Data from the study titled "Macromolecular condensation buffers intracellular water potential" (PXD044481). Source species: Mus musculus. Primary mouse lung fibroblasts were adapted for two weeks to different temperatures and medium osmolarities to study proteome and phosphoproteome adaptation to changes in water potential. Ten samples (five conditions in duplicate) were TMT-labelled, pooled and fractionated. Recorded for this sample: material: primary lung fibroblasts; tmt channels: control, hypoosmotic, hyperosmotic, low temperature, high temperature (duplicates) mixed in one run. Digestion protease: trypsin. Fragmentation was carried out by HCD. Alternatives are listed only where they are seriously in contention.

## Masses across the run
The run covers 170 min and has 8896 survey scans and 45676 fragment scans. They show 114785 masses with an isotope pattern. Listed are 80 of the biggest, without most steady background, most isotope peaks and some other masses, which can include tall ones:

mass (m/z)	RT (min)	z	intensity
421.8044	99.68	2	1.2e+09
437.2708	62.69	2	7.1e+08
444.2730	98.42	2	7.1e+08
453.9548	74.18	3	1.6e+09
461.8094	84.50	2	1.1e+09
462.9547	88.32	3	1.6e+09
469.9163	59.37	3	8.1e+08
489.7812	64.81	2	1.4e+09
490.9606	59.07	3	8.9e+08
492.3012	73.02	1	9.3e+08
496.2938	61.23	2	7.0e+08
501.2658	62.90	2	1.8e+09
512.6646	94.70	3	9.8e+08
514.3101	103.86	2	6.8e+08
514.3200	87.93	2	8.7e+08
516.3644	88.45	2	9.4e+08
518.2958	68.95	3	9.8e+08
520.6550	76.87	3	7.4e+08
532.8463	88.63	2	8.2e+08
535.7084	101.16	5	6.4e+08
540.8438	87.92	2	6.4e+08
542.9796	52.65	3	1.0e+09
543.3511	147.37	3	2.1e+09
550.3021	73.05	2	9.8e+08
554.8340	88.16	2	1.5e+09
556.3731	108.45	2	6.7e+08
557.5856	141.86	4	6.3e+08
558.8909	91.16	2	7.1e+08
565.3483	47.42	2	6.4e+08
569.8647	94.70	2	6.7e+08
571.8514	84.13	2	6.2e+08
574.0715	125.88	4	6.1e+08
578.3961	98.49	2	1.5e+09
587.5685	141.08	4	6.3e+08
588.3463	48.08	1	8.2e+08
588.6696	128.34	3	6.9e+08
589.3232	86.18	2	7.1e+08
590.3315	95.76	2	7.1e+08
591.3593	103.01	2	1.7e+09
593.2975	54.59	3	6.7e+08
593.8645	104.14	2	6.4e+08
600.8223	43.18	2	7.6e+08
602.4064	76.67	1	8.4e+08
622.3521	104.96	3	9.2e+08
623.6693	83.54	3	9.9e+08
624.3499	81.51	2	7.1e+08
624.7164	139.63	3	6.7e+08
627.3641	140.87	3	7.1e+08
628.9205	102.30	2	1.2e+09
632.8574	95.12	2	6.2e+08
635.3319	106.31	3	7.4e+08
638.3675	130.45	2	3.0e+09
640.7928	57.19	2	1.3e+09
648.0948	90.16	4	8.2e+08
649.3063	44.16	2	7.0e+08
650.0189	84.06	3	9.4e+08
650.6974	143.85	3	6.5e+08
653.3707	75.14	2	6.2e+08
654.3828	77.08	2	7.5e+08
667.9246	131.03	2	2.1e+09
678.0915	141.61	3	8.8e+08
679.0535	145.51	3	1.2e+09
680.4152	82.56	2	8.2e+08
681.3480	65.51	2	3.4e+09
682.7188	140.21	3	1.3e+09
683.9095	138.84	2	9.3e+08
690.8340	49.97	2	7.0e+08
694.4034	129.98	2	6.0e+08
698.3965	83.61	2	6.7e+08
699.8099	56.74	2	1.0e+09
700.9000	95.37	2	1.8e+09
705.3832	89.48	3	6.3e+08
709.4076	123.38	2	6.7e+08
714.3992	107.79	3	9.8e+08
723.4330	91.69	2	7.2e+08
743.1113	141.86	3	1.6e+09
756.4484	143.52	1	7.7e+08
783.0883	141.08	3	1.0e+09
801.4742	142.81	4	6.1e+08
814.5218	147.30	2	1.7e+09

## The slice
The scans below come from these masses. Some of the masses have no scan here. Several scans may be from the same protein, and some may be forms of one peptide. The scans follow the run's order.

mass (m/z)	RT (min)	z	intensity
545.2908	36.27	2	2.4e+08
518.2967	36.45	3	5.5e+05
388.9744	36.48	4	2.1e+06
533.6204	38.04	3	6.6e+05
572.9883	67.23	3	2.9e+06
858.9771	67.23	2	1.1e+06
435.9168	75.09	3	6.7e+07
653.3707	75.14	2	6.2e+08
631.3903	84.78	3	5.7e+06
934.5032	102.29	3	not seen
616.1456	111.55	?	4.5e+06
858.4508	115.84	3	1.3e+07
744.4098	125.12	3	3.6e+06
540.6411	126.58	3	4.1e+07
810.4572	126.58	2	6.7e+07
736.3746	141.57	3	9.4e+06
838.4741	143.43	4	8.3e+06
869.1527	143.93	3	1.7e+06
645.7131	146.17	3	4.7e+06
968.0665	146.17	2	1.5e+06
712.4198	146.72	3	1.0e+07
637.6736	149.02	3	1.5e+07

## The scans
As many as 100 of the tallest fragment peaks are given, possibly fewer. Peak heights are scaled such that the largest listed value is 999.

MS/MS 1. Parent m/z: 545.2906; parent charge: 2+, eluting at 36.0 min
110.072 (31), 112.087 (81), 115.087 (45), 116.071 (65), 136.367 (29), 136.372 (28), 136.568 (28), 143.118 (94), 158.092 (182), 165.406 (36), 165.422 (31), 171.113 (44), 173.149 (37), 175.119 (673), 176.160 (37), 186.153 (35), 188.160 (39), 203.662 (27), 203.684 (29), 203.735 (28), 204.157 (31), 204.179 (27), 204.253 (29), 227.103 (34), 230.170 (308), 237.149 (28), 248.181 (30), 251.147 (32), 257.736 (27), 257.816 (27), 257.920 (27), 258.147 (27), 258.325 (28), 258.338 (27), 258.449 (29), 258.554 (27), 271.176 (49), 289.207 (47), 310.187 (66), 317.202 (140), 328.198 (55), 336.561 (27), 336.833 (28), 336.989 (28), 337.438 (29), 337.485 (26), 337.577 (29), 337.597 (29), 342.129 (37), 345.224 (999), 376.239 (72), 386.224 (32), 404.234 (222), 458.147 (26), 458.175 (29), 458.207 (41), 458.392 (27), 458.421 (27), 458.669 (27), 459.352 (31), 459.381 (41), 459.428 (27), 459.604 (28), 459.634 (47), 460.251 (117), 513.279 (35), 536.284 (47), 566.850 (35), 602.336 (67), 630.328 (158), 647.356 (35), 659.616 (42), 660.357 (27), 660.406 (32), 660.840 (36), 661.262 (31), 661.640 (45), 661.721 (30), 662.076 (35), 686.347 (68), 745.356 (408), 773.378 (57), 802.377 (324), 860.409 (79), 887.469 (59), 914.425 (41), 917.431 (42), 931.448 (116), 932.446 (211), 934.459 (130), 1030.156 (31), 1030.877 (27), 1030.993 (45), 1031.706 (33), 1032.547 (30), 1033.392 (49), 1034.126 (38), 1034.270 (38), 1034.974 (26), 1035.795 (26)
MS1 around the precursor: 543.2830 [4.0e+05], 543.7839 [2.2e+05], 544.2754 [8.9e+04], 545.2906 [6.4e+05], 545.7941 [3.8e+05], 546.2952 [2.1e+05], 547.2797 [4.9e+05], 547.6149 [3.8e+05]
Peak identities: 112.087 (Imm-R-NH3) | 143.118 (internal GI-CO) | 158.092 (y1-NH3) | 171.113 (internal GI) | 175.119 (y1) | 227.103 (internal PE) | 230.170 (intact tag) | 271.176 (y2-NH3) | 289.207 (a1) | 317.202 (b1) | 328.198 (y3-NH3) | 342.129 (internal PED) | 345.224 (y3) | 376.239 (a2) | 386.224 (b2-H2O) | 404.234 (b2) | 460.251 (y4) | 536.284 (precursor-H2O 2+) | 602.336 (a4) | 630.328 (b4) | 686.347 (y6) | 745.356 (b5) | 773.378 (y7) | 802.377 (b6)
Best candidate: [TMT6plex]-SSPEDGIR (prob. 98%)
From: Fibronectin (Fn1, P11276)

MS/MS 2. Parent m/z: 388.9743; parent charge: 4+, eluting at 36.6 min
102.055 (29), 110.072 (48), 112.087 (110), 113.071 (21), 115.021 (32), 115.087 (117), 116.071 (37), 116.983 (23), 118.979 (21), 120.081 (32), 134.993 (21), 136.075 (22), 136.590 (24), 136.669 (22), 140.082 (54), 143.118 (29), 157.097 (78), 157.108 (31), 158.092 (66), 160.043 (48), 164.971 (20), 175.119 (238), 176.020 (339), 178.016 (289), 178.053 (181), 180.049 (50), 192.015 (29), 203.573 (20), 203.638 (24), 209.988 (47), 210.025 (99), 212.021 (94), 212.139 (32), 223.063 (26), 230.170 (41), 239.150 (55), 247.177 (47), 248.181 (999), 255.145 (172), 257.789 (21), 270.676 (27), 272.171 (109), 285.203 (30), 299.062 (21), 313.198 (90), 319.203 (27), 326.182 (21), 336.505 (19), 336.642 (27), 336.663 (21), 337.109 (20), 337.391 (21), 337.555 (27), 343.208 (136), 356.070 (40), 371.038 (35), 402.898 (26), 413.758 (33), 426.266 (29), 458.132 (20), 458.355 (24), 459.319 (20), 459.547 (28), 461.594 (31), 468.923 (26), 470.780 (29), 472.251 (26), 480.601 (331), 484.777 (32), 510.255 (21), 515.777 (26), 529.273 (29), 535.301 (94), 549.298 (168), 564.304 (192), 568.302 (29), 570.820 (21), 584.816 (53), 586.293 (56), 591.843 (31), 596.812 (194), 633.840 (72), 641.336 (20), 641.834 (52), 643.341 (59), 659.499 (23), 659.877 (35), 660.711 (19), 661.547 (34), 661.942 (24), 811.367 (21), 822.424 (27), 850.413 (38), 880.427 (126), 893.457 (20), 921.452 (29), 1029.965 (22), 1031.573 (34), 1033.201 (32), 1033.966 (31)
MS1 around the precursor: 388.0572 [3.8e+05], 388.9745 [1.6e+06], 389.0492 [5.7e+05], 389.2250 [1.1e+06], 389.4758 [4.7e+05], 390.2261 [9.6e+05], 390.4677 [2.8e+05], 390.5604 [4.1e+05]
Peak identities: 102.055 (Imm-E) | 112.087 (Imm-R-NH3) | 136.590 (y2 2+) | 157.108 (y1-H2O) | 158.092 (y1-NH3) | 175.119 (y1) | 230.170 (intact tag) | 255.145 (y2-NH3) | 272.171 (y2) | 326.182 (y3-NH3) | 343.208 (y3) | 472.251 (y4) | 529.273 (y5) | 568.302 (y11-H2O 2+) | 586.293 (y6) | 596.812 (y12-H2O 2+) | 880.427 (y9-H2O)
Best candidate: [TMT6plex]-LGVRPSQGGEAPR (prob. 99%)
From: Fibronectin (Fn1, P11276)

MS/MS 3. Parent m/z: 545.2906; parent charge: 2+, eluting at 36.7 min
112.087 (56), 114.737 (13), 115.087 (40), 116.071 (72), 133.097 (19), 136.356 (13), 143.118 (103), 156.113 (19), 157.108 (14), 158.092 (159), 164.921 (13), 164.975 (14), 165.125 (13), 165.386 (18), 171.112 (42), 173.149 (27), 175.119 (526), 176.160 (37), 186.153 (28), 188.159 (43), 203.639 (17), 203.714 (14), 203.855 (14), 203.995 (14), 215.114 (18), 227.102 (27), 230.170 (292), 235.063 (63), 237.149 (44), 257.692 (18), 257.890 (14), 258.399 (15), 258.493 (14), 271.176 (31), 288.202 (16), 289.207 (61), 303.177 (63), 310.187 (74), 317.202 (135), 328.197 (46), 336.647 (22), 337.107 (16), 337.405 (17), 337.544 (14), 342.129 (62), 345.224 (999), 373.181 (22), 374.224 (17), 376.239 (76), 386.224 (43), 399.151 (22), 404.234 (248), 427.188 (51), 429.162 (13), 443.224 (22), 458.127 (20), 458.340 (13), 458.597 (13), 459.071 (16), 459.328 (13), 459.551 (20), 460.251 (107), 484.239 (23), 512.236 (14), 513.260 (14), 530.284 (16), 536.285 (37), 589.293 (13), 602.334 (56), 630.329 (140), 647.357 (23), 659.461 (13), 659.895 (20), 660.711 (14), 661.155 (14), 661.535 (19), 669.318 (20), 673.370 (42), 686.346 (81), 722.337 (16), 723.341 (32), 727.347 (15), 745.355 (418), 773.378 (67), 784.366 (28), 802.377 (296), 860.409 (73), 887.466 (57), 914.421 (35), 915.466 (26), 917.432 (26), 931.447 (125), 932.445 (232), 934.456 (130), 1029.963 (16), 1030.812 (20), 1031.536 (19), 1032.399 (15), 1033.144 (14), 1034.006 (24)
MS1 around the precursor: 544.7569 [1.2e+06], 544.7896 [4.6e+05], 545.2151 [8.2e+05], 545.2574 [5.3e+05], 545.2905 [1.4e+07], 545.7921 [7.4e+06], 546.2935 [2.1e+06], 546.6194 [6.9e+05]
Same precursor as scan 1. Shared peaks include that scan's b4, b5, b6, y1, y3, y4, y6 and y7.
Peak identities: 112.087 (Imm-R-NH3) | 143.118 (internal GI-CO) | 157.108 (y1-H2O) | 158.092 (y1-NH3) | 171.112 (internal GI) | 175.119 (y1) | 227.102 (internal PE) | 230.170 (intact tag) | 271.176 (y2-NH3) | 288.202 (y2) | 289.207 (a1) | 317.202 (b1) | 328.197 (y3-NH3) | 342.129 (internal PED) | 345.224 (y3) | 376.239 (a2) | 386.224 (b2-H2O) | 399.151 (internal PEDG) | 404.234 (b2) | 429.162 (internal SPED) | 443.224 (y4-NH3) | 460.251 (y4) | 512.236 (internal PEDGI) | 536.285 (precursor-H2O 2+) | 589.293 (y5) | 602.334 (a4) | 630.329 (b4) | 669.318 (y6-NH3) | 686.346 (y6) | 727.347 (b5-H2O) | 745.355 (b5) | 773.378 (y7) | 784.366 (b6-H2O) | 802.377 (b6) | 887.466 (a7) | 915.466 (b7)
Best candidate: [TMT6plex]-SSPEDGIR (prob. 99%)
From: Fibronectin (Fn1, P11276)

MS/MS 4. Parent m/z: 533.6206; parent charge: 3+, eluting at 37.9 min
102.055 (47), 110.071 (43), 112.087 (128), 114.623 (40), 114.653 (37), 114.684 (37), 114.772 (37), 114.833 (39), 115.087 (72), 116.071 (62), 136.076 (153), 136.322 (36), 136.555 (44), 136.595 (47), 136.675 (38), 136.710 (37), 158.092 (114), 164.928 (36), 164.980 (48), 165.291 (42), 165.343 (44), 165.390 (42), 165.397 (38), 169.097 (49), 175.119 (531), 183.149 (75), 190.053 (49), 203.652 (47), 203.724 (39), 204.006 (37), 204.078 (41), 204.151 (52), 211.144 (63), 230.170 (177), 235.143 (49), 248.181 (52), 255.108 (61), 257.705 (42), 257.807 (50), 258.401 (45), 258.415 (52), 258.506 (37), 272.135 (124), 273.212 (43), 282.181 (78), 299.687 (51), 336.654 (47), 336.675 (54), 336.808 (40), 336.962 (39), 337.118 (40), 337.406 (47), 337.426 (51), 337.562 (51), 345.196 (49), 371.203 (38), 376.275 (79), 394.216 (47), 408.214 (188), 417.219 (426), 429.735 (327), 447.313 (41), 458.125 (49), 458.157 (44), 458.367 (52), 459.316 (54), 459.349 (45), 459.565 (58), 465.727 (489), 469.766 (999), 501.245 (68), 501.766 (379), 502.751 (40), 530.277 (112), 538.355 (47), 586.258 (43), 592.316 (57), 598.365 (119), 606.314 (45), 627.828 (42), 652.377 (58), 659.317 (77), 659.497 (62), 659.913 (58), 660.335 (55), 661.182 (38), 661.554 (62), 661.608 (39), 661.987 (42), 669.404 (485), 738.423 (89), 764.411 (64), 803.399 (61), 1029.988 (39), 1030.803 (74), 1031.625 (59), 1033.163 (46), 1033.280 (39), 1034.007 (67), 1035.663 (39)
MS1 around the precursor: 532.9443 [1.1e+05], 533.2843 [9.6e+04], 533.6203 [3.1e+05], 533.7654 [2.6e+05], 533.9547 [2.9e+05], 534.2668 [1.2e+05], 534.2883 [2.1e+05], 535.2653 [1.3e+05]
Peak identities: 102.055 (Imm-E) | 112.087 (Imm-R-NH3) | 158.092 (y1-NH3) | 175.119 (y1) | 230.170 (intact tag) | 272.135 (y2-NH3) | 282.181 (internal API) | 299.687 (y5 2+) | 345.196 (b1) | 371.203 (y3-NH3) | 408.214 (b5 2+) | 465.727 (b6 2+) | 501.245 (b7 2+) | 530.277 (b3) | 598.365 (y5) | 606.314 (b9 2+) | 627.828 (y11 2+) | 652.377 (y6-NH3) | 659.317 (b4) | 669.404 (y6)
Best candidate: [TMT6plex]-DGQERDAPIVNR (prob. 99%)
From: Fibronectin (Fn1, P11276)

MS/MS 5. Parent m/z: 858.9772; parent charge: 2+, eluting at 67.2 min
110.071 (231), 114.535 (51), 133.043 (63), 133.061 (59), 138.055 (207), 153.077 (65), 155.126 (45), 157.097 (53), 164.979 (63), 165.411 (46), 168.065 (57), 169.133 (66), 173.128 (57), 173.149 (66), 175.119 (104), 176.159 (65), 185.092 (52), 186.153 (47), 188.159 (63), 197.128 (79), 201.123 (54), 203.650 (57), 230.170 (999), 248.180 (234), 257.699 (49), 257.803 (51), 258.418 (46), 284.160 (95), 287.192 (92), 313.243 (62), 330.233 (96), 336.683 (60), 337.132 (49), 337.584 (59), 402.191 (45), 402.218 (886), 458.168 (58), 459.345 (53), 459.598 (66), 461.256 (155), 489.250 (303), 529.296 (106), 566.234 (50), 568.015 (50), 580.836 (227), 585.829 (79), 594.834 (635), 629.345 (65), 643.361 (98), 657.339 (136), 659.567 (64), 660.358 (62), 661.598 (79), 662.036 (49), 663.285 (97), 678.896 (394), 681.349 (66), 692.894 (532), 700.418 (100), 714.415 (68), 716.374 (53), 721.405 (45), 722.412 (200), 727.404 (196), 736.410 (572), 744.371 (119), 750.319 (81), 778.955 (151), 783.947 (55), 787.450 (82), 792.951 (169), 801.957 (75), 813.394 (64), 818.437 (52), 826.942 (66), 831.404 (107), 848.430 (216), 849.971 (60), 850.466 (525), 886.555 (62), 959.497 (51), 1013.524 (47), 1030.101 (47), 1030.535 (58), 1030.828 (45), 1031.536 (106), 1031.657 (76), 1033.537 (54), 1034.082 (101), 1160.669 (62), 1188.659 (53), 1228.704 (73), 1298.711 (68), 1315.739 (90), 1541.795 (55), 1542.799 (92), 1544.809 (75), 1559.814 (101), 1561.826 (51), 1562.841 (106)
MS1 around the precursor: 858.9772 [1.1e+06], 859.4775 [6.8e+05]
Peak identities: 133.061 (y1) | 157.097 (internal SP-CO) | 169.133 (internal PV-CO) | 173.128 (internal SI-CO) | 185.092 (internal SP) | 197.128 (internal PV) | 201.123 (internal SI) | 230.170 (intact tag) | 284.160 (internal PVS) | 287.192 (b1) | 402.218 (b2) | 461.256 (a3) | 489.250 (b3) | 529.296 (y5) | 585.829 (b8-H2O 2+) | 594.834 (b8 2+) | 629.345 (a5) | 643.361 (b9 2+) | 657.339 (b5) | 692.894 (b10 2+) | 700.418 (internal PASSK[TMT6plex]) | 716.374 (a6) | 727.404 (b11-H2O 2+) | 736.410 (b11 2+) | 744.371 (b6) | 783.947 (b12-H2O 2+) | 792.951 (b12 2+) | 813.394 (b7-H2O) | 831.404 (b7) | 849.971 (precursor-H2O 2+) | 850.466 (precursor-NH3 2+) | 886.555 (y6) | 1160.669 (a8) | 1188.659 (b8) | 1228.704 (y10) | 1298.711 (y11-NH3) | 1315.739 (y11)
Best candidate: [TMT6plex]-GDSPASSK[TMT6plex]PVSIN (prob. 99%)
From: Fibronectin (Fn1, P11276)

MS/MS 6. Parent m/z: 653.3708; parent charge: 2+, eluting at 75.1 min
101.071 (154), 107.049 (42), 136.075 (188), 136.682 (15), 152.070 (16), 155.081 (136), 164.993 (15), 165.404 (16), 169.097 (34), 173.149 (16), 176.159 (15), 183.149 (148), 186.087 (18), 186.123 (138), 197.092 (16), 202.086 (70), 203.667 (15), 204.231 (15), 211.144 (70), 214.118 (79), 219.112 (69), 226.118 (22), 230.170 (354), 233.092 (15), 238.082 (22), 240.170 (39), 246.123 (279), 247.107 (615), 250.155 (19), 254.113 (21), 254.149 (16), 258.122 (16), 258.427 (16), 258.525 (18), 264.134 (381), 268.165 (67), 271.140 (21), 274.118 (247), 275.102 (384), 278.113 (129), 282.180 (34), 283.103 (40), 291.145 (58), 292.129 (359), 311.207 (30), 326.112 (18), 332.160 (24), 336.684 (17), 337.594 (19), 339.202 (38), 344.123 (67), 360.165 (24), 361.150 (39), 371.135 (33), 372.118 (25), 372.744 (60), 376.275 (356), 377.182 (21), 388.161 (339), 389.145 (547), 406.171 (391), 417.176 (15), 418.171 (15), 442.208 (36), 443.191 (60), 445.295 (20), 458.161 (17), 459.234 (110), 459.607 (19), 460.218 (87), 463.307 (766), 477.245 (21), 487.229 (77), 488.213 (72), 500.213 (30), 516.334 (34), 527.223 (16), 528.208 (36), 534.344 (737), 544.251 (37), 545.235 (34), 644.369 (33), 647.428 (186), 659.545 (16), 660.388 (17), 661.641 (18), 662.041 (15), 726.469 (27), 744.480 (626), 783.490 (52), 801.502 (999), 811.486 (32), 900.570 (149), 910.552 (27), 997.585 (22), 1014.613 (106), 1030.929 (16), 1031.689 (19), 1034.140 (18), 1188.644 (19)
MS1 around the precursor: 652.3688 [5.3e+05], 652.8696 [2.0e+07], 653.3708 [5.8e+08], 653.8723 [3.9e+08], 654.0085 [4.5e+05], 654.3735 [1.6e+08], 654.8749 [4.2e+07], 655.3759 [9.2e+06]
Peak identities: 101.071 (a1) | 136.075 (Imm-Y) | 155.081 (internal GP) | 183.149 (internal PL-CO) | 186.123 (internal NV-CO) | 211.144 (internal PL) | 214.118 (internal NV) | 230.170 (intact tag) | 254.149 (internal VGP) | 264.134 (a2) | 268.165 (internal GPL) | 271.140 (internal NVG) | 274.118 (b2-H2O) | 275.102 (b2-NH3) | 278.113 (internal YN) | 282.180 (internal PLA) | 292.129 (b2) | 339.202 (internal GPLA) | 372.744 (y5 2+) | 376.275 (y1) | 377.182 (internal YNV) | 388.161 (b3-H2O) | 389.145 (b3-NH3) | 406.171 (b3) | 445.295 (y2-H2O) | 463.307 (y2) | 487.229 (b4-H2O) | 488.213 (b4-NH3) | 516.334 (y3-H2O) | 534.344 (y3) | 544.251 (b5-H2O) | 545.235 (b5-NH3) | 644.369 (precursor-H2O 2+) | 647.428 (y4) | 726.469 (y5-H2O) | 744.480 (y5) | 783.490 (y6-H2O) | 801.502 (y6) | 900.570 (y7) | 997.585 (y8-NH3) | 1014.613 (y8)
Best candidate: QYNVGPLASK[TMT6plex] (prob. 99%)
From: Fibronectin (Fn1, P11276)

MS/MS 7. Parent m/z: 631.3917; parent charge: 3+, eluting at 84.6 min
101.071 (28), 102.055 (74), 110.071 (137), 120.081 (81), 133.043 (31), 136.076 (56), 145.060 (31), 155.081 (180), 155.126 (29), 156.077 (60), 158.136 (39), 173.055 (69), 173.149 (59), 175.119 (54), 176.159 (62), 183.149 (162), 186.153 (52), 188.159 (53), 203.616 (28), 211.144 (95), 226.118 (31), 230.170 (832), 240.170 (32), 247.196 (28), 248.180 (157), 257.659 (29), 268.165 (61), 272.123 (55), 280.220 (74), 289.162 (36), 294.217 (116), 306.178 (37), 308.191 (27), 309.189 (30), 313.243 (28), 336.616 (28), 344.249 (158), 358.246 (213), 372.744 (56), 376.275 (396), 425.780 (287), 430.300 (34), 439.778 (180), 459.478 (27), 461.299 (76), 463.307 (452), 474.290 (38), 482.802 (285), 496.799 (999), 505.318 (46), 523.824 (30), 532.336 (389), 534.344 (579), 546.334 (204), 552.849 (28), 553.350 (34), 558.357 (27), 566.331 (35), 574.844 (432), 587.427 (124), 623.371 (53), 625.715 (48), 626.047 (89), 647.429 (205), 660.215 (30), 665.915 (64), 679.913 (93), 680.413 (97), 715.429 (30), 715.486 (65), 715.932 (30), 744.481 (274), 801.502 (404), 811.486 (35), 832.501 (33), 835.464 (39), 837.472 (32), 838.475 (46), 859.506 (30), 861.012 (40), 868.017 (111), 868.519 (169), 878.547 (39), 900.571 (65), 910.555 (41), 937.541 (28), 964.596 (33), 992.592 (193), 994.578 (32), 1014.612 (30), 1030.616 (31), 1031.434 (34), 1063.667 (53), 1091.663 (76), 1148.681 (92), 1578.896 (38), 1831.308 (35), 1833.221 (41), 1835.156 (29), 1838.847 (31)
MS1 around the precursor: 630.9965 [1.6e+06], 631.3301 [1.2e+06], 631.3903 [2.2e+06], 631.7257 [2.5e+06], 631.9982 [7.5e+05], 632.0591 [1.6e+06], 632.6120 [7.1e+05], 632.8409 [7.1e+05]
Compared with scan 6, the neutral mass is about 586.43 Da heavier. Recurring here: that scan's y2, y3, y4, y5, y5 2+, y6, y7 and y8. Moved by the same mass: scan 6's b2 to 878.547 (b3 here), b3 to 992.592 (b4 here).
Peak identities: 101.071 (Imm-Q) | 136.076 (Imm-Y) | 155.081 (internal GP) | 183.149 (internal PL-CO) | 211.144 (internal PL) | 230.170 (intact tag) | 268.165 (internal GPL) | 294.217 (b1 2+) | 358.246 (b2 2+) | 372.744 (y5 2+) | 376.275 (y1) | 439.778 (b3 2+) | 463.307 (y2) | 496.799 (b4 2+) | 534.344 (y3) | 546.334 (b5 2+) | 566.331 (b6-NH3 2+) | 574.844 (b6 2+) | 587.427 (b1) | 623.371 (b7 2+) | 625.715 (precursor-NH3 3+) | 626.047 (precursor-NH3 3+ iso1) | 647.429 (y4) | 679.913 (b8 2+) | 680.413 (b8 2+ iso1) | 715.429 (b9 2+) | 715.486 (b2) | 715.932 (b9 2+ iso1) | 744.481 (y5) | 801.502 (y6) | 878.547 (b3) | 900.571 (y7) | 964.596 (a4) | 992.592 (b4) | 1014.612 (y8) | 1063.667 (a5) | 1091.663 (b5) | 1148.681 (b6)
Best candidate: [TMT6plex]-K[TMT6plex]QYNVGPLASK[TMT6plex] (prob. 99%)
From: Fibronectin (Fn1, P11276)

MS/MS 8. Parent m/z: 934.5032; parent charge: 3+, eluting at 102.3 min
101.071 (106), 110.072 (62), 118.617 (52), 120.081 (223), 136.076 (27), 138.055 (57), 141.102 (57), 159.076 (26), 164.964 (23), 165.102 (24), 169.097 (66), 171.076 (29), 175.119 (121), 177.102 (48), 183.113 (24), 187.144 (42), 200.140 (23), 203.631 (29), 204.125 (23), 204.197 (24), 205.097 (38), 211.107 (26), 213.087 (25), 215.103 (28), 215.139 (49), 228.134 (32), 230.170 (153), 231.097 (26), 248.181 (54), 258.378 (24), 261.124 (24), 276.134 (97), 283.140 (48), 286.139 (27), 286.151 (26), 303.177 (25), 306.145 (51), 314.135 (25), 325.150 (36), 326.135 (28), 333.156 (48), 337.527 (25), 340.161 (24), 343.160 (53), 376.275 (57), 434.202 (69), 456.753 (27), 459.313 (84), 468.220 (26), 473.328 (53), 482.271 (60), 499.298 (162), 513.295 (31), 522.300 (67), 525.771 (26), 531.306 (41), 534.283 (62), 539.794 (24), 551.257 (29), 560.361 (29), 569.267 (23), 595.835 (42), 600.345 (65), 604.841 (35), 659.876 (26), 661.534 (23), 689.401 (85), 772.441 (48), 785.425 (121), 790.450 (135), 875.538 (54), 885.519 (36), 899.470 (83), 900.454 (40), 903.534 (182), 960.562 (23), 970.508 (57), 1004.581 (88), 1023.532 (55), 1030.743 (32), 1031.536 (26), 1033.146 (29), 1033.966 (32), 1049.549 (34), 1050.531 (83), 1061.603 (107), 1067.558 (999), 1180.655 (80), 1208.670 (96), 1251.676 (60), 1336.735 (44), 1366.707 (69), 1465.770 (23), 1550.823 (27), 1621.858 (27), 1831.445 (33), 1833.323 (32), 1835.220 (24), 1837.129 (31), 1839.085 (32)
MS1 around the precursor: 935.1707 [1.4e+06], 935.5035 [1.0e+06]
Peak identities: 101.071 (Imm-Q) | 120.081 (Imm-F) | 141.102 (internal PA-CO) | 159.076 (internal TG) | 169.097 (internal PA) | 175.119 (y1) | 177.102 (internal GF-CO) | 187.144 (internal TI-CO) | 200.140 (internal QV-CO) | 205.097 (internal GF) | 213.087 (internal TE-H2O) | 215.103 (internal VD) | 215.139 (internal TI) | 228.134 (internal QV) | 230.170 (intact tag) | 231.097 (internal TE) | 276.134 (internal FQ) | 283.140 (internal PAN) | 286.139 (internal VDA) | 286.151 (y2-NH3) | 303.177 (y2) | 306.145 (internal TGF) | 333.156 (internal GFQ) | 340.161 (internal PANG) | 343.160 (internal QVD) | 434.202 (internal TGFQ) | 459.313 (b2) | 468.220 (internal PANGQ) | 482.271 (y4-NH3) | 499.298 (y4) | 522.300 (b8-H2O 2+) | 525.771 (y10-NH3 2+) | 531.306 (b8 2+) | 534.283 (y10 2+) | 560.361 (b3) | 569.267 (internal PANGQT) | 595.835 (b9-H2O 2+) | 600.345 (y5) | 604.841 (b9 2+) | 689.401 (b4) | 772.441 (b5-H2O) | 785.425 (y7) | 790.450 (b5) | 875.538 (a6) | 885.519 (b6-H2O) | 899.470 (y8) | 903.534 (b6) | 970.508 (y9) | 1004.581 (b7) | 1049.549 (y10-H2O) | 1050.531 (y10-NH3) | 1061.603 (b8) | 1067.558 (y10) | 1208.670 (b9) | 1251.676 (y12) | 1336.735 (b10) | 1366.707 (y13) | 1465.770 (y14) | 1550.823 (b12) | 1621.858 (b13)
Best candidate: TK[TMT6plex]TETITGFQVDAIPANGQTPVQR (prob. 99%)
From: Fibronectin (Fn1, P11276)

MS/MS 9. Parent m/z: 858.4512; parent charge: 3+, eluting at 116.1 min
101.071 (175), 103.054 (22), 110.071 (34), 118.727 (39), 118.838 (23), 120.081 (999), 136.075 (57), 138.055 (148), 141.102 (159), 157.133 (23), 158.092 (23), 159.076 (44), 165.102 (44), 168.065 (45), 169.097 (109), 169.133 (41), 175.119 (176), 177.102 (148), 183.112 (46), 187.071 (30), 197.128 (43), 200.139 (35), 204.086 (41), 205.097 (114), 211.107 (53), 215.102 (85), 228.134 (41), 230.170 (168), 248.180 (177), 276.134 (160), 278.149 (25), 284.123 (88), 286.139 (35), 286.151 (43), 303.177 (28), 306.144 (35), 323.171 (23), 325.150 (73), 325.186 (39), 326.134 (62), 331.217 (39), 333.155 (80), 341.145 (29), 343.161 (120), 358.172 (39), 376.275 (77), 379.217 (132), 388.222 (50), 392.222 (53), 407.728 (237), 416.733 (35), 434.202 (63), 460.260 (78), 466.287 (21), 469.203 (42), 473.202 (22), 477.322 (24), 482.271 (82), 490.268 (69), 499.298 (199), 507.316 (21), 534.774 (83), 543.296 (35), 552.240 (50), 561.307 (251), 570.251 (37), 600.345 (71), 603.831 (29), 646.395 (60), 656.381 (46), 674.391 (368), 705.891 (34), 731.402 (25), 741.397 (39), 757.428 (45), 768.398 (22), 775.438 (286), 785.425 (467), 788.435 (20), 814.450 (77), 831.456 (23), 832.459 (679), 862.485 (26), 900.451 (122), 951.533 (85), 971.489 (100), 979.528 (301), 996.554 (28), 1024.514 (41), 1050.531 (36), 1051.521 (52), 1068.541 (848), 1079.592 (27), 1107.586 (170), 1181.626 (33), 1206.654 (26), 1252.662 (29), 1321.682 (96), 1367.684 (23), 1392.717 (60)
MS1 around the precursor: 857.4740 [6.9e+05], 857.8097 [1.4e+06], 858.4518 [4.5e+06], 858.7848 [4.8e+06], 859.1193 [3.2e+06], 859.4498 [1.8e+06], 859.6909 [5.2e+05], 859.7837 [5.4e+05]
Relative to scan 8, the neutral mass is about 228.16 Da lighter. Recurring here: that scan's y1, y2, y4, y5 and y7.
Peak identities: 101.071 (Imm-Q) | 120.081 (Imm-F) | 141.102 (internal PA-CO) | 158.092 (y1-NH3) | 159.076 (internal TG) | 169.097 (internal PA) | 169.133 (internal PV-CO) | 175.119 (y1) | 177.102 (internal GF-CO) | 187.071 (internal DA) | 197.128 (internal PV) | 200.139 (internal QV-CO) | 205.097 (internal GF) | 215.102 (internal VD) | 228.134 (internal QV) | 230.170 (intact tag) | 276.134 (internal FQ) | 284.123 (internal PAN[Deamidated]) | 286.139 (internal VDA) | 286.151 (y2-NH3) | 303.177 (y2) | 306.144 (internal TGF) | 325.186 (internal PVQ) | 331.217 (b1) | 333.155 (internal GFQ) | 341.145 (internal PAN[Deamidated]G) | 343.161 (internal QVD) | 434.202 (internal TGFQ) | 460.260 (b2) | 469.203 (internal PAN[Deamidated]GQ) | 482.271 (y4-NH3) | 499.298 (y4) | 534.774 (y10 2+) | 543.296 (b3-H2O) | 561.307 (b3) | 570.251 (internal PAN[Deamidated]GQT) | 600.345 (y5) | 646.395 (a4) | 656.381 (b4-H2O) | 674.391 (b4) | 757.428 (b5-H2O) | 768.398 (y7-NH3) | 775.438 (b5) | 785.425 (y7) | 814.450 (b6-H2O) | 832.459 (b6) | 900.451 (y8) | 951.533 (a7) | 971.489 (y9) | 979.528 (b7) | 1050.531 (y10-H2O) | 1051.521 (y10-NH3) | 1068.541 (y10) | 1079.592 (a8) | 1107.586 (b8) | 1181.626 (y11) | 1206.654 (b9) | 1252.662 (y12) | 1321.682 (b10) | 1367.684 (y13) | 1392.717 (b11)
Best candidate: [TMT6plex]-TETITGFQVDAIPAN[Deamidated]GQTPVQR (prob. 99%)
From: Fibronectin (Fn1, P11276)

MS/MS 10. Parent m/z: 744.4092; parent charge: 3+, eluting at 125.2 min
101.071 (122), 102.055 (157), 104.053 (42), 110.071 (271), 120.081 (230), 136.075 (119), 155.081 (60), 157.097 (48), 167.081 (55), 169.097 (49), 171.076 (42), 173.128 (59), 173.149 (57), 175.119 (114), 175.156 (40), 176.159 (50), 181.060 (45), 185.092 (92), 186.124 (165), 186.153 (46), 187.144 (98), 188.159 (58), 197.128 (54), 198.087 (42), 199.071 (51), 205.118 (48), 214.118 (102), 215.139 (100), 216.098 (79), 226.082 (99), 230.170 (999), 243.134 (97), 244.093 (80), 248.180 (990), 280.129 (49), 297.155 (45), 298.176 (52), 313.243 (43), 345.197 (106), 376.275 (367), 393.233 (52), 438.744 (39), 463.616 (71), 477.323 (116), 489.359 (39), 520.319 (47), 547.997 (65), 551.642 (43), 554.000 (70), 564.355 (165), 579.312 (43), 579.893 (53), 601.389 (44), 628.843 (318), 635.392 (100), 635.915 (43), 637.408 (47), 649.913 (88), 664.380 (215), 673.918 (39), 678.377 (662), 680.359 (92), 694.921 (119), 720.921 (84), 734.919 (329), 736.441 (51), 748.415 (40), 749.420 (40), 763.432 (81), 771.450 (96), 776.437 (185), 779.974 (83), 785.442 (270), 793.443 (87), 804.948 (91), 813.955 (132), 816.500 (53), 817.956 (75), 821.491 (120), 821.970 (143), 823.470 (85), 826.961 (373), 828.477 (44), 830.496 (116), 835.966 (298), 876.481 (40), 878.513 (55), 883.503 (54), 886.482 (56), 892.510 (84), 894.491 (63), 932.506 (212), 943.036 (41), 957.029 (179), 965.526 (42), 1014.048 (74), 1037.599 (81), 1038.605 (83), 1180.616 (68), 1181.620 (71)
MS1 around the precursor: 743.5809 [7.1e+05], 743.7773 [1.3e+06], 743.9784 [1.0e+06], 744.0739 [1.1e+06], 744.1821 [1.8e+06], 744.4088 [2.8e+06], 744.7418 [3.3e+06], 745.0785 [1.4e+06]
Peak identities: 101.071 (Imm-Q) | 102.055 (Imm-E) | 205.118 (y2) | 230.170 (intact tag) | 297.155 (internal PAQ) | 345.197 (b1) | 628.843 (b10 2+) | 678.377 (b11 2+) | 734.919 (b12 2+) | 776.437 (b13-H2O 2+) | 785.442 (b13 2+) | 826.961 (b14-H2O 2+) | 835.966 (b14 2+) | 883.503 (b15-H2O 2+) | 886.482 (b6-NH3) | 892.510 (b15 2+) | 957.029 (b16 2+) | 1014.048 (b17 2+)
Best candidate: [TMT6plex]-DTLTSRPAQGVITTLENVS (prob. 95%)
From: Fibronectin (Fn1, P11276)

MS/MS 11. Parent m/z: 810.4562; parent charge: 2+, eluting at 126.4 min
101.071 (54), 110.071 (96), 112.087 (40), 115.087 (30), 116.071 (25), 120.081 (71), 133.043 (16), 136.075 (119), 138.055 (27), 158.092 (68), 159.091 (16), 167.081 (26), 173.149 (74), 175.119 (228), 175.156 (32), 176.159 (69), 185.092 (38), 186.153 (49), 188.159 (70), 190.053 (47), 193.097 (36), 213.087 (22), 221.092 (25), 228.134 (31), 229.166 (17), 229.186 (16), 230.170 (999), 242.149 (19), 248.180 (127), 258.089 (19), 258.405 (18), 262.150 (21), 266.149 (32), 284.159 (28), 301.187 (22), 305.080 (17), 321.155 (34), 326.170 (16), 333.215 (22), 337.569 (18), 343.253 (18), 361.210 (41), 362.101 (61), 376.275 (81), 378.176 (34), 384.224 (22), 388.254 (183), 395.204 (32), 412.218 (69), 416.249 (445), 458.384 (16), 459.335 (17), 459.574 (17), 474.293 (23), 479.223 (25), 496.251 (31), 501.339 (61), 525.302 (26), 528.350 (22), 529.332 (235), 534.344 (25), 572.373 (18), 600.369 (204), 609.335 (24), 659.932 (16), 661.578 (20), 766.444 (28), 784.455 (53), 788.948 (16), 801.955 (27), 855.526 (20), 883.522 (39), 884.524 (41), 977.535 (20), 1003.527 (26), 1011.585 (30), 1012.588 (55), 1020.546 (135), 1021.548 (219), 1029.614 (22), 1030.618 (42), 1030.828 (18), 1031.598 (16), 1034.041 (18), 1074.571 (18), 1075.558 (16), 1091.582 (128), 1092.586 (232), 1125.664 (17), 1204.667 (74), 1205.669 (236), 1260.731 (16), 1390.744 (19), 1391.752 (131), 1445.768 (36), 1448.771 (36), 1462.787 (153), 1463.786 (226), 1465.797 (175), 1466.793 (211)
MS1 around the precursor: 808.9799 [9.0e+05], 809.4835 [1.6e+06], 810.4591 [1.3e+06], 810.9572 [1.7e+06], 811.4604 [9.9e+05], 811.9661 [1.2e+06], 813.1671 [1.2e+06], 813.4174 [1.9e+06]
Peak identities: 101.071 (Imm-Q) | 112.087 (Imm-R-NH3) | 136.075 (Imm-Y) | 158.092 (y1-NH3) | 159.091 (Imm-W) | 175.119 (y1) | 230.170 (intact tag) | 266.149 (internal PSV-H2O) | 284.159 (internal PSV) | 321.155 (y2-NH3) | 378.176 (y3-NH3) | 388.254 (a1) | 395.204 (y3) | 412.218 (internal PSVQ) | 416.249 (b1) | 479.223 (y4-NH3) | 496.251 (y4) | 501.339 (a2) | 525.302 (internal PSVQL) | 529.332 (b2) | 572.373 (a3) | 600.369 (b3) | 609.335 (y5) | 766.444 (b5-H2O) | 784.455 (b5) | 855.526 (a6) | 883.522 (b6) | 884.524 (b6 iso1) | 1003.527 (y9-NH3) | 1011.585 (b7) | 1020.546 (y9) | 1091.582 (y10) | 1204.667 (y11)
Best candidate: [TMT6plex]-WIAPSVQLTGYR (prob. 99%)
From: Fibronectin (Fn1, P11276)

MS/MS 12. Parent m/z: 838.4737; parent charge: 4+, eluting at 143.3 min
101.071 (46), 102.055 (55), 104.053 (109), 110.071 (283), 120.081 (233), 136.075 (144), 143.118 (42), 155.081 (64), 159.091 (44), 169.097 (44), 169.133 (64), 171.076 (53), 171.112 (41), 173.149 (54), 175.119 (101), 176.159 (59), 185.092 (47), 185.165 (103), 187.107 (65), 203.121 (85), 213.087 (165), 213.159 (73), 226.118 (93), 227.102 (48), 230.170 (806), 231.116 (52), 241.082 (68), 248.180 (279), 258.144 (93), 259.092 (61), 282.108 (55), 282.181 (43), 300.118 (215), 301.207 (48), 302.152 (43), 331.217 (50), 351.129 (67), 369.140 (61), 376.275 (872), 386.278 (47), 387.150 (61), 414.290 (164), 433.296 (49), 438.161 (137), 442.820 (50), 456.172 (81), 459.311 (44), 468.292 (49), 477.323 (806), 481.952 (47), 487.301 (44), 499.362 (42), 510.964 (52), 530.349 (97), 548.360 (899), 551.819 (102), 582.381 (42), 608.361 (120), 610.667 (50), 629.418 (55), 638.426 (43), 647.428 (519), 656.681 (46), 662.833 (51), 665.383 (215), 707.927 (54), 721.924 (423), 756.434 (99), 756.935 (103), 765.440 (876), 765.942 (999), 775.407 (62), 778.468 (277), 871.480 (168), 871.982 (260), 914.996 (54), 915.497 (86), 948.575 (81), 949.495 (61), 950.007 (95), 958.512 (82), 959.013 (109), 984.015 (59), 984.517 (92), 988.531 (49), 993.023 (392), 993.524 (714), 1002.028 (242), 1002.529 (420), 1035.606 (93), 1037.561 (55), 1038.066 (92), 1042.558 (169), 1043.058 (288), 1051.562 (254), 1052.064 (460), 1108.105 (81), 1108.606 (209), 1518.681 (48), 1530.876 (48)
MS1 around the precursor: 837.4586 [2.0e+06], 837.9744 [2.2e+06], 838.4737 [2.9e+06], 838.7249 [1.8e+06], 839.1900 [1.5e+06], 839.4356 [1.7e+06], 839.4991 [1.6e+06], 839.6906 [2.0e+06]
Peak identities: 102.055 (Imm-E) | 104.053 (Imm-M) | 143.118 (internal GL-CO) | 155.081 (internal GP) | 169.097 (internal SV-H2O) | 171.112 (internal GL) | 185.092 (internal SP) | 185.165 (internal VI-CO) | 187.107 (internal SV) | 203.121 (internal MV-CO) | 213.087 (internal PD) | 213.159 (internal VI) | 230.170 (intact tag) | 231.116 (internal MV) | 258.144 (internal SGL) | 282.108 (internal SPD-H2O) | 300.118 (internal SPD) | 302.152 (internal GLM) | 331.217 (b1) | 376.275 (y1) | 387.150 (internal SPDS) | 459.311 (y2-H2O) | 477.323 (y2) | 487.301 (b5 2+) | 530.349 (y3-H2O) | 548.360 (y3) | 551.819 (b6 2+) | 608.361 (b7 2+) | 629.418 (y4-H2O) | 647.428 (y4) | 665.383 (b8 2+) | 721.924 (b9 2+) | 756.434 (b10-H2O 2+) | 756.935 (b10-H2O 2+ iso1) | 765.440 (b10 2+) | 765.942 (b10 2+ iso1) | 778.468 (y5) | 871.480 (b12 2+) | 871.982 (b12 2+ iso1) | 914.996 (b13 2+) | 915.497 (b13 2+ iso1) | 948.575 (y7) | 950.007 (b14-NH3 2+) | 958.512 (b14 2+) | 959.013 (b14 2+ iso1) | 993.023 (b15-H2O 2+) | 993.524 (b15-NH3 2+) | 1002.028 (b15 2+) | 1002.529 (b15 2+ iso1) | 1035.606 (y8) | 1042.558 (b16-H2O 2+) | 1043.058 (b16-NH3 2+) | 1051.562 (b16 2+) | 1052.064 (b16 2+ iso1) | 1108.105 (b17 2+) | 1108.606 (b17 2+ iso1)
Best candidate: [TMT6plex]-TGPMK[TMT6plex]EINLSPDSSSVIVSGLMVATK[TMT6plex] isolated at M+2 (prob. 99%)
From: Fibronectin (Fn1, P11276)

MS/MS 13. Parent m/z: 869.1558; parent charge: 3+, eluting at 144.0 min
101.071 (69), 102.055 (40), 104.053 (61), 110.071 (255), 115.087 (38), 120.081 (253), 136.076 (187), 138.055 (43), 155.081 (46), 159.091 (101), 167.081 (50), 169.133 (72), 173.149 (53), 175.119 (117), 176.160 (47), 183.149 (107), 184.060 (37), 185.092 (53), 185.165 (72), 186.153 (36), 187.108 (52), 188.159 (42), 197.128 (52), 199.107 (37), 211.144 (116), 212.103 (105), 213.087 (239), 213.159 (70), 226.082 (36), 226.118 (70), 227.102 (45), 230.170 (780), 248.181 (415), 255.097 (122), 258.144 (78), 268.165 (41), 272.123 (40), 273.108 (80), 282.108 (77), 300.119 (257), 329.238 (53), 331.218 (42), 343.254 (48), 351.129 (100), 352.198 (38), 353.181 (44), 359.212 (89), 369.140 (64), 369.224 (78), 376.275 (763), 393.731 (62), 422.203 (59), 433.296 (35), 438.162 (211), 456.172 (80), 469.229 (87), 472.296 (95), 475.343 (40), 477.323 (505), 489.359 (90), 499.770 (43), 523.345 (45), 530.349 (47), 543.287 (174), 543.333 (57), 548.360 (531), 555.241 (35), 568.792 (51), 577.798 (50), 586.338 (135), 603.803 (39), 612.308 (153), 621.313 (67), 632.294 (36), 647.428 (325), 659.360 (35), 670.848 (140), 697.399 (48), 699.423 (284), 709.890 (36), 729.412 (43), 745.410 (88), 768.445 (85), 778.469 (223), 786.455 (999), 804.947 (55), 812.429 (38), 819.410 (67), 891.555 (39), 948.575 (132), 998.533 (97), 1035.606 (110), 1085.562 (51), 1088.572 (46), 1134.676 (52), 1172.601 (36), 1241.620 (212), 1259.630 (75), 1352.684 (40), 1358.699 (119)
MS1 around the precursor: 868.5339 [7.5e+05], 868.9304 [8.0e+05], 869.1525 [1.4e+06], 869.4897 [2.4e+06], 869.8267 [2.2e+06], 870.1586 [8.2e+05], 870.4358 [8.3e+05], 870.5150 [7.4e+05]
Peak identities: 102.055 (Imm-E) | 104.053 (Imm-M) | 167.081 (internal SP-H2O) | 185.092 (internal SP) | 185.165 (internal VI-CO) | 187.108 (internal SV) | 213.087 (internal PD) | 213.159 (internal VI) | 230.170 (intact tag) | 258.144 (internal SGL) | 282.108 (internal SPD-H2O) | 300.119 (internal SPD) | 331.218 (a1) | 359.212 (b1) | 376.275 (y1) | 472.296 (b2) | 477.323 (y2) | 530.349 (y3-H2O) | 548.360 (y3) | 586.338 (b3) | 647.428 (y4) | 699.423 (b4) | 768.445 (b5-H2O) | 778.469 (y5) | 786.455 (b5) | 891.555 (y6) | 948.575 (y7) | 998.533 (b7) | 1035.606 (y8) | 1085.562 (b8) | 1134.676 (y9) | 1172.601 (b9) | 1241.620 (b10-H2O) | 1259.630 (b10) | 1358.699 (b11)
Best candidate: [TMT6plex]-EINLSPDSSSVIVSGLMVATK[TMT6plex] (prob. 99%)
From: Fibronectin (Fn1, P11276)

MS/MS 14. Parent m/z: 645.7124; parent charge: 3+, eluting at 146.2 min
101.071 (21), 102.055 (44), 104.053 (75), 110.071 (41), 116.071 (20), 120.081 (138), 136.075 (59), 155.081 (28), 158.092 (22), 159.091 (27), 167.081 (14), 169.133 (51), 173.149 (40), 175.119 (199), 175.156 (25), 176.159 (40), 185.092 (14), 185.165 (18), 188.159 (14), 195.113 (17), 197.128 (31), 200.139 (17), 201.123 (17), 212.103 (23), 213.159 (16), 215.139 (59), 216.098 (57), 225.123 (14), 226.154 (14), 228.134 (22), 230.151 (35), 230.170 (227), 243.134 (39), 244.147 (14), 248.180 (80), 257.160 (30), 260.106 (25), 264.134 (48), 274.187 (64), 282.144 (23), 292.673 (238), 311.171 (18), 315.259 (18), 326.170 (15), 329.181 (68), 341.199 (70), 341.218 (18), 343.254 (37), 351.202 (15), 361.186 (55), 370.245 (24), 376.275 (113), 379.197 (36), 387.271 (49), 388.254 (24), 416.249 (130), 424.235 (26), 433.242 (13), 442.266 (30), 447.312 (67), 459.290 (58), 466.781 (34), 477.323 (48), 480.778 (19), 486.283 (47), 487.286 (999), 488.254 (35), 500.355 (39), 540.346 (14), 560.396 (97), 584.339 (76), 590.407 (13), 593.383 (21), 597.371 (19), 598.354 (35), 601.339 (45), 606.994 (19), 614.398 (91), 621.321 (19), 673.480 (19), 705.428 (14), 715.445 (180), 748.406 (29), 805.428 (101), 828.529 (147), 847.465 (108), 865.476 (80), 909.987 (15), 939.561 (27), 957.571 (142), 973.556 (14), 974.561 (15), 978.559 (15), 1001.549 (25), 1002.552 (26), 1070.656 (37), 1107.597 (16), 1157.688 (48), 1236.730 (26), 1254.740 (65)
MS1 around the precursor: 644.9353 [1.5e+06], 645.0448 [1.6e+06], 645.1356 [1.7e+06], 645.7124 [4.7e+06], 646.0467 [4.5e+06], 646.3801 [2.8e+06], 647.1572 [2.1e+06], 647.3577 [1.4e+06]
Peak identities: 102.055 (Imm-E) | 158.092 (y1-NH3) | 159.091 (Imm-W) | 167.081 (internal PS-H2O) | 175.119 (y1) | 185.092 (internal PS) | 185.165 (internal LV-CO) | 195.113 (internal PP) | 197.128 (internal LT-H2O) | 200.139 (internal NL-CO) | 201.123 (internal SI) | 213.159 (internal LV) | 215.139 (internal LT) | 216.098 (internal TN) | 225.123 (internal IE-H2O) | 228.134 (internal NL) | 230.170 (intact tag) | 243.134 (internal IE) | 257.160 (y2-NH3) | 264.134 (internal PPS-H2O) | 274.187 (y2) | 282.144 (internal PPS) | 311.171 (internal LTN-H2O) | 329.181 (internal LTN) | 341.218 (internal NLL) | 370.245 (y3-NH3) | 379.197 (internal PPPS) | 387.271 (y3) | 388.254 (a1) | 416.249 (b1) | 442.266 (internal LTNL) | 459.290 (a2) | 487.286 (b2) | 500.355 (y4) | 584.339 (b3) | 597.371 (y5-NH3) | 614.398 (y5) | 621.321 (internal PPPSIE) | 715.445 (y6) | 828.529 (y7) | 847.465 (b6-H2O) | 865.476 (b6) | 939.561 (y8-H2O) | 957.571 (y8) | 978.559 (b7) | 1070.656 (y9) | 1107.597 (b8) | 1157.688 (y10) | 1236.730 (y11-H2O) | 1254.740 (y11)
Best candidate: [TMT6plex]-WAPPPSIELTNLLVR (prob. 99%)
From: Fibronectin (Fn1, P11276)

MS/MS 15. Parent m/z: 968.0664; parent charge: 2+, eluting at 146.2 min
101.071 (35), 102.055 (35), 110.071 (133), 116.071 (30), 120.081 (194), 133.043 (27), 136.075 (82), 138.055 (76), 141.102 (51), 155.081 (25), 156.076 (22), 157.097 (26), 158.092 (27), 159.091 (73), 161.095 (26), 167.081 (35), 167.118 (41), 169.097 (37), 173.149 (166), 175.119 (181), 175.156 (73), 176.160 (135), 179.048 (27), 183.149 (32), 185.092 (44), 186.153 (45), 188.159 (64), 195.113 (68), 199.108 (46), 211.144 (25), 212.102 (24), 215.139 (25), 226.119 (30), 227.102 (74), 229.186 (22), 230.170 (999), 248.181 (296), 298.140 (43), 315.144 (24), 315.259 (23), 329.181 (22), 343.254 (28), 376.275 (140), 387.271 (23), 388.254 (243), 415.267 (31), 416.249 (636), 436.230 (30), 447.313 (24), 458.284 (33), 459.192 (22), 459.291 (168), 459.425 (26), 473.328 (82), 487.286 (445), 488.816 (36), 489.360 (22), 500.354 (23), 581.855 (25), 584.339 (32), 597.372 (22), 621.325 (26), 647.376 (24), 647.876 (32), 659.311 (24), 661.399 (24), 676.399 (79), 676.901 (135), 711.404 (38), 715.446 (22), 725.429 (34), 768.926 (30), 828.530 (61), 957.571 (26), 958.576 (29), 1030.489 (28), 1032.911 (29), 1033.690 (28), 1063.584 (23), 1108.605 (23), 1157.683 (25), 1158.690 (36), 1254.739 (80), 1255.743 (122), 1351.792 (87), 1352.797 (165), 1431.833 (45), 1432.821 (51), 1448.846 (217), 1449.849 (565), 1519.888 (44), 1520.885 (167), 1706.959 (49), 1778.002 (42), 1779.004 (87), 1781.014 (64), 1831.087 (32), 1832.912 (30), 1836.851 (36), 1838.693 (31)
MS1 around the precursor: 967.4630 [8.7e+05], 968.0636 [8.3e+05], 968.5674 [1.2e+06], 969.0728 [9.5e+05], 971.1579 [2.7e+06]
Same neutral mass as scan 14, in a different charge state and at about the same time. Shared peaks include scan 14's y1, y3, y4, y6, y7, y8, y10 and y11.
Peak identities: 102.055 (Imm-E) | 158.092 (y1-NH3) | 159.091 (Imm-W) | 175.119 (y1) | 230.170 (intact tag) | 329.181 (internal LTN) | 387.271 (y3) | 388.254 (a1) | 416.249 (b1) | 459.291 (a2) | 487.286 (b2) | 500.354 (y4) | 584.339 (b3) | 597.372 (y5-NH3) | 621.325 (internal PPPSIE) | 676.399 (y12 2+) | 715.446 (y6) | 828.530 (y7) | 957.571 (y8) | 958.576 (y8 iso1) | 1157.683 (y10) | 1254.739 (y11) | 1255.743 (y11 iso1) | 1351.792 (y12) | 1448.846 (y13) | 1519.888 (y14)
Best candidate: [TMT6plex]-WAPPPSIELTNLLVR (prob. 99%)
From: Fibronectin (Fn1, P11276)

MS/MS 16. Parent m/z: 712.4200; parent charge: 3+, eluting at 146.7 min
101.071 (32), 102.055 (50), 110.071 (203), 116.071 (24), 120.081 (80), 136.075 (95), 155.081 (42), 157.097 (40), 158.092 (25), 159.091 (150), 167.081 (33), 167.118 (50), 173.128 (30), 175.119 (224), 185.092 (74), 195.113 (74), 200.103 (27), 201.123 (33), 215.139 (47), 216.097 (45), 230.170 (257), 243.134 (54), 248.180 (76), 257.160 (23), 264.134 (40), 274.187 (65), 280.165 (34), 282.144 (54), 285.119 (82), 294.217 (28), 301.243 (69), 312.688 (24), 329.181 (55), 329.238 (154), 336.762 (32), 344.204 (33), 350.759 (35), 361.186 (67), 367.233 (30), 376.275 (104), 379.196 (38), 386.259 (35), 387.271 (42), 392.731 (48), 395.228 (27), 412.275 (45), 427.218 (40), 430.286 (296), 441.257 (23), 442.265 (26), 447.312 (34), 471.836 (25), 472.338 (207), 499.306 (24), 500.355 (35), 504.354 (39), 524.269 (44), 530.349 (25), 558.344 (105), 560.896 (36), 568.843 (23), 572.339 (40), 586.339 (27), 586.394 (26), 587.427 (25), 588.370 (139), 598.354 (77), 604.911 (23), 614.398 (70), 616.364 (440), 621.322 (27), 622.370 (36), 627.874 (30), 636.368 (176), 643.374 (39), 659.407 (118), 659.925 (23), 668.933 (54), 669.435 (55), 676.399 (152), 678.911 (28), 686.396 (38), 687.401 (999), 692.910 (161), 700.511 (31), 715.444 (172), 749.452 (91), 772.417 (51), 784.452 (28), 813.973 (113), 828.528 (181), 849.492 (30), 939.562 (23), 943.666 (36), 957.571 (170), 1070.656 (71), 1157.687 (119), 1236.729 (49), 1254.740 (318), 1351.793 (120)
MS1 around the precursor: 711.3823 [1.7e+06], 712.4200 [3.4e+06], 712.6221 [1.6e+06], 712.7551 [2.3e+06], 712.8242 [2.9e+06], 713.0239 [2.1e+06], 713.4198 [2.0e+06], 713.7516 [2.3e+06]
Compared with scan 15, this peptide measures about 200.12 Da heavier. The peaks in common include that scan's y4, y6, y7, y8, y10, y11, y12 and y12 2+. Moved by the same mass: that scan's b1 to 616.364 (b3 here), b2 to 687.401 (b4 here), b3 to 784.452 (b5 here).
Peak identities: 102.055 (Imm-E) | 157.097 (internal PS-CO) | 158.092 (y1-NH3) | 159.091 (Imm-W) | 167.081 (internal PS-H2O) | 167.118 (internal PP-CO) | 173.128 (internal SI-CO) | 175.119 (y1) | 185.092 (internal PS) | 195.113 (internal PP) | 201.123 (internal SI) | 215.139 (internal LT) | 216.097 (internal TN) | 230.170 (intact tag) | 243.134 (internal IE) | 257.160 (y2-NH3) | 264.134 (internal PPS-H2O) | 274.187 (y2) | 282.144 (internal PPS) | 301.243 (a1) | 329.181 (internal LTN) | 329.238 (b1) | 379.196 (internal PPPS) | 387.271 (y3) | 395.228 (internal PPSI) | 412.275 (b2-H2O) | 427.218 (internal PSIE) | 430.286 (b2) | 442.265 (internal LTNL) | 500.355 (y4) | 524.269 (internal PPSIE) | 588.370 (a3) | 598.354 (b3-H2O) | 614.398 (y5) | 616.364 (b3) | 621.322 (internal PPPSIE) | 627.874 (y11 2+) | 659.407 (a4) | 676.399 (y12 2+) | 687.401 (b4) | 715.444 (y6) | 784.452 (b5) | 828.528 (y7) | 939.562 (y8-H2O) | 957.571 (y8) | 1070.656 (y9) | 1157.687 (y10) | 1236.729 (y11-H2O) | 1254.740 (y11) | 1351.793 (y12)
Best candidate: [TMT6plex]-VTWAPPPSIELTNLLVR (prob. 99%)
From: Fibronectin (Fn1, P11276)

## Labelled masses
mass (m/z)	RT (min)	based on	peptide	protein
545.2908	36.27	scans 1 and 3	[TMT6plex]-SSPEDGIR	Fn1
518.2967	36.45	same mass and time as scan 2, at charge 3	[TMT6plex]-LGVRPSQGGEAPR	Fn1
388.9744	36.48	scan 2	[TMT6plex]-LGVRPSQGGEAPR	Fn1
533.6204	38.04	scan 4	[TMT6plex]-DGQERDAPIVNR	Fn1
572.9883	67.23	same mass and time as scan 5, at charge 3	[TMT6plex]-GDSPASSK[TMT6plex]PVSIN	Fn1
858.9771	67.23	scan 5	[TMT6plex]-GDSPASSK[TMT6plex]PVSIN	Fn1
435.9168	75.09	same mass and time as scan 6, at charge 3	QYNVGPLASK[TMT6plex]	Fn1
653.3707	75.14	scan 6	QYNVGPLASK[TMT6plex]	Fn1
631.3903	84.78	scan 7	[TMT6plex]-K[TMT6plex]QYNVGPLASK[TMT6plex]	Fn1
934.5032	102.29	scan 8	TK[TMT6plex]TETITGFQVDAIPANGQTPVQR	Fn1
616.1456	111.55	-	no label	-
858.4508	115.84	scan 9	[TMT6plex]-TETITGFQVDAIPAN[Deamidated]GQTPVQR	Fn1
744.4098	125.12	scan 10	[TMT6plex]-DTLTSRPAQGVITTLENVS	Fn1
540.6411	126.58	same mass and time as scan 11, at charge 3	[TMT6plex]-WIAPSVQLTGYR	Fn1
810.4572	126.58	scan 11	[TMT6plex]-WIAPSVQLTGYR	Fn1
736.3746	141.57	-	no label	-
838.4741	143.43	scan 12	[TMT6plex]-TGPMK[TMT6plex]EINLSPDSSSVIVSGLMVATK[TMT6plex] isolated at M+2	Fn1
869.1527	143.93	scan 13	[TMT6plex]-EINLSPDSSSVIVSGLMVATK[TMT6plex]	Fn1
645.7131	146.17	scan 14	[TMT6plex]-WAPPPSIELTNLLVR	Fn1
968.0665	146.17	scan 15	[TMT6plex]-WAPPPSIELTNLLVR	Fn1
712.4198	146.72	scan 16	[TMT6plex]-VTWAPPPSIELTNLLVR	Fn1
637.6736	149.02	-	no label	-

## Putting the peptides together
- Scans 1, 2, 3, 4, 5, 6, 7, 8, 9, 10, 11, 12, 13, 14, 15 and 16: 14 peptides of Fibronectin (Fn1, P11276). These scans cover residues 1039-1049, 1116-1128, 1157-1168, 1375-1391, 1615-1627, 1757-1764, 1832-1843, 1852-1877, 1887-1905 and 1926-1949 of its 2477 residues.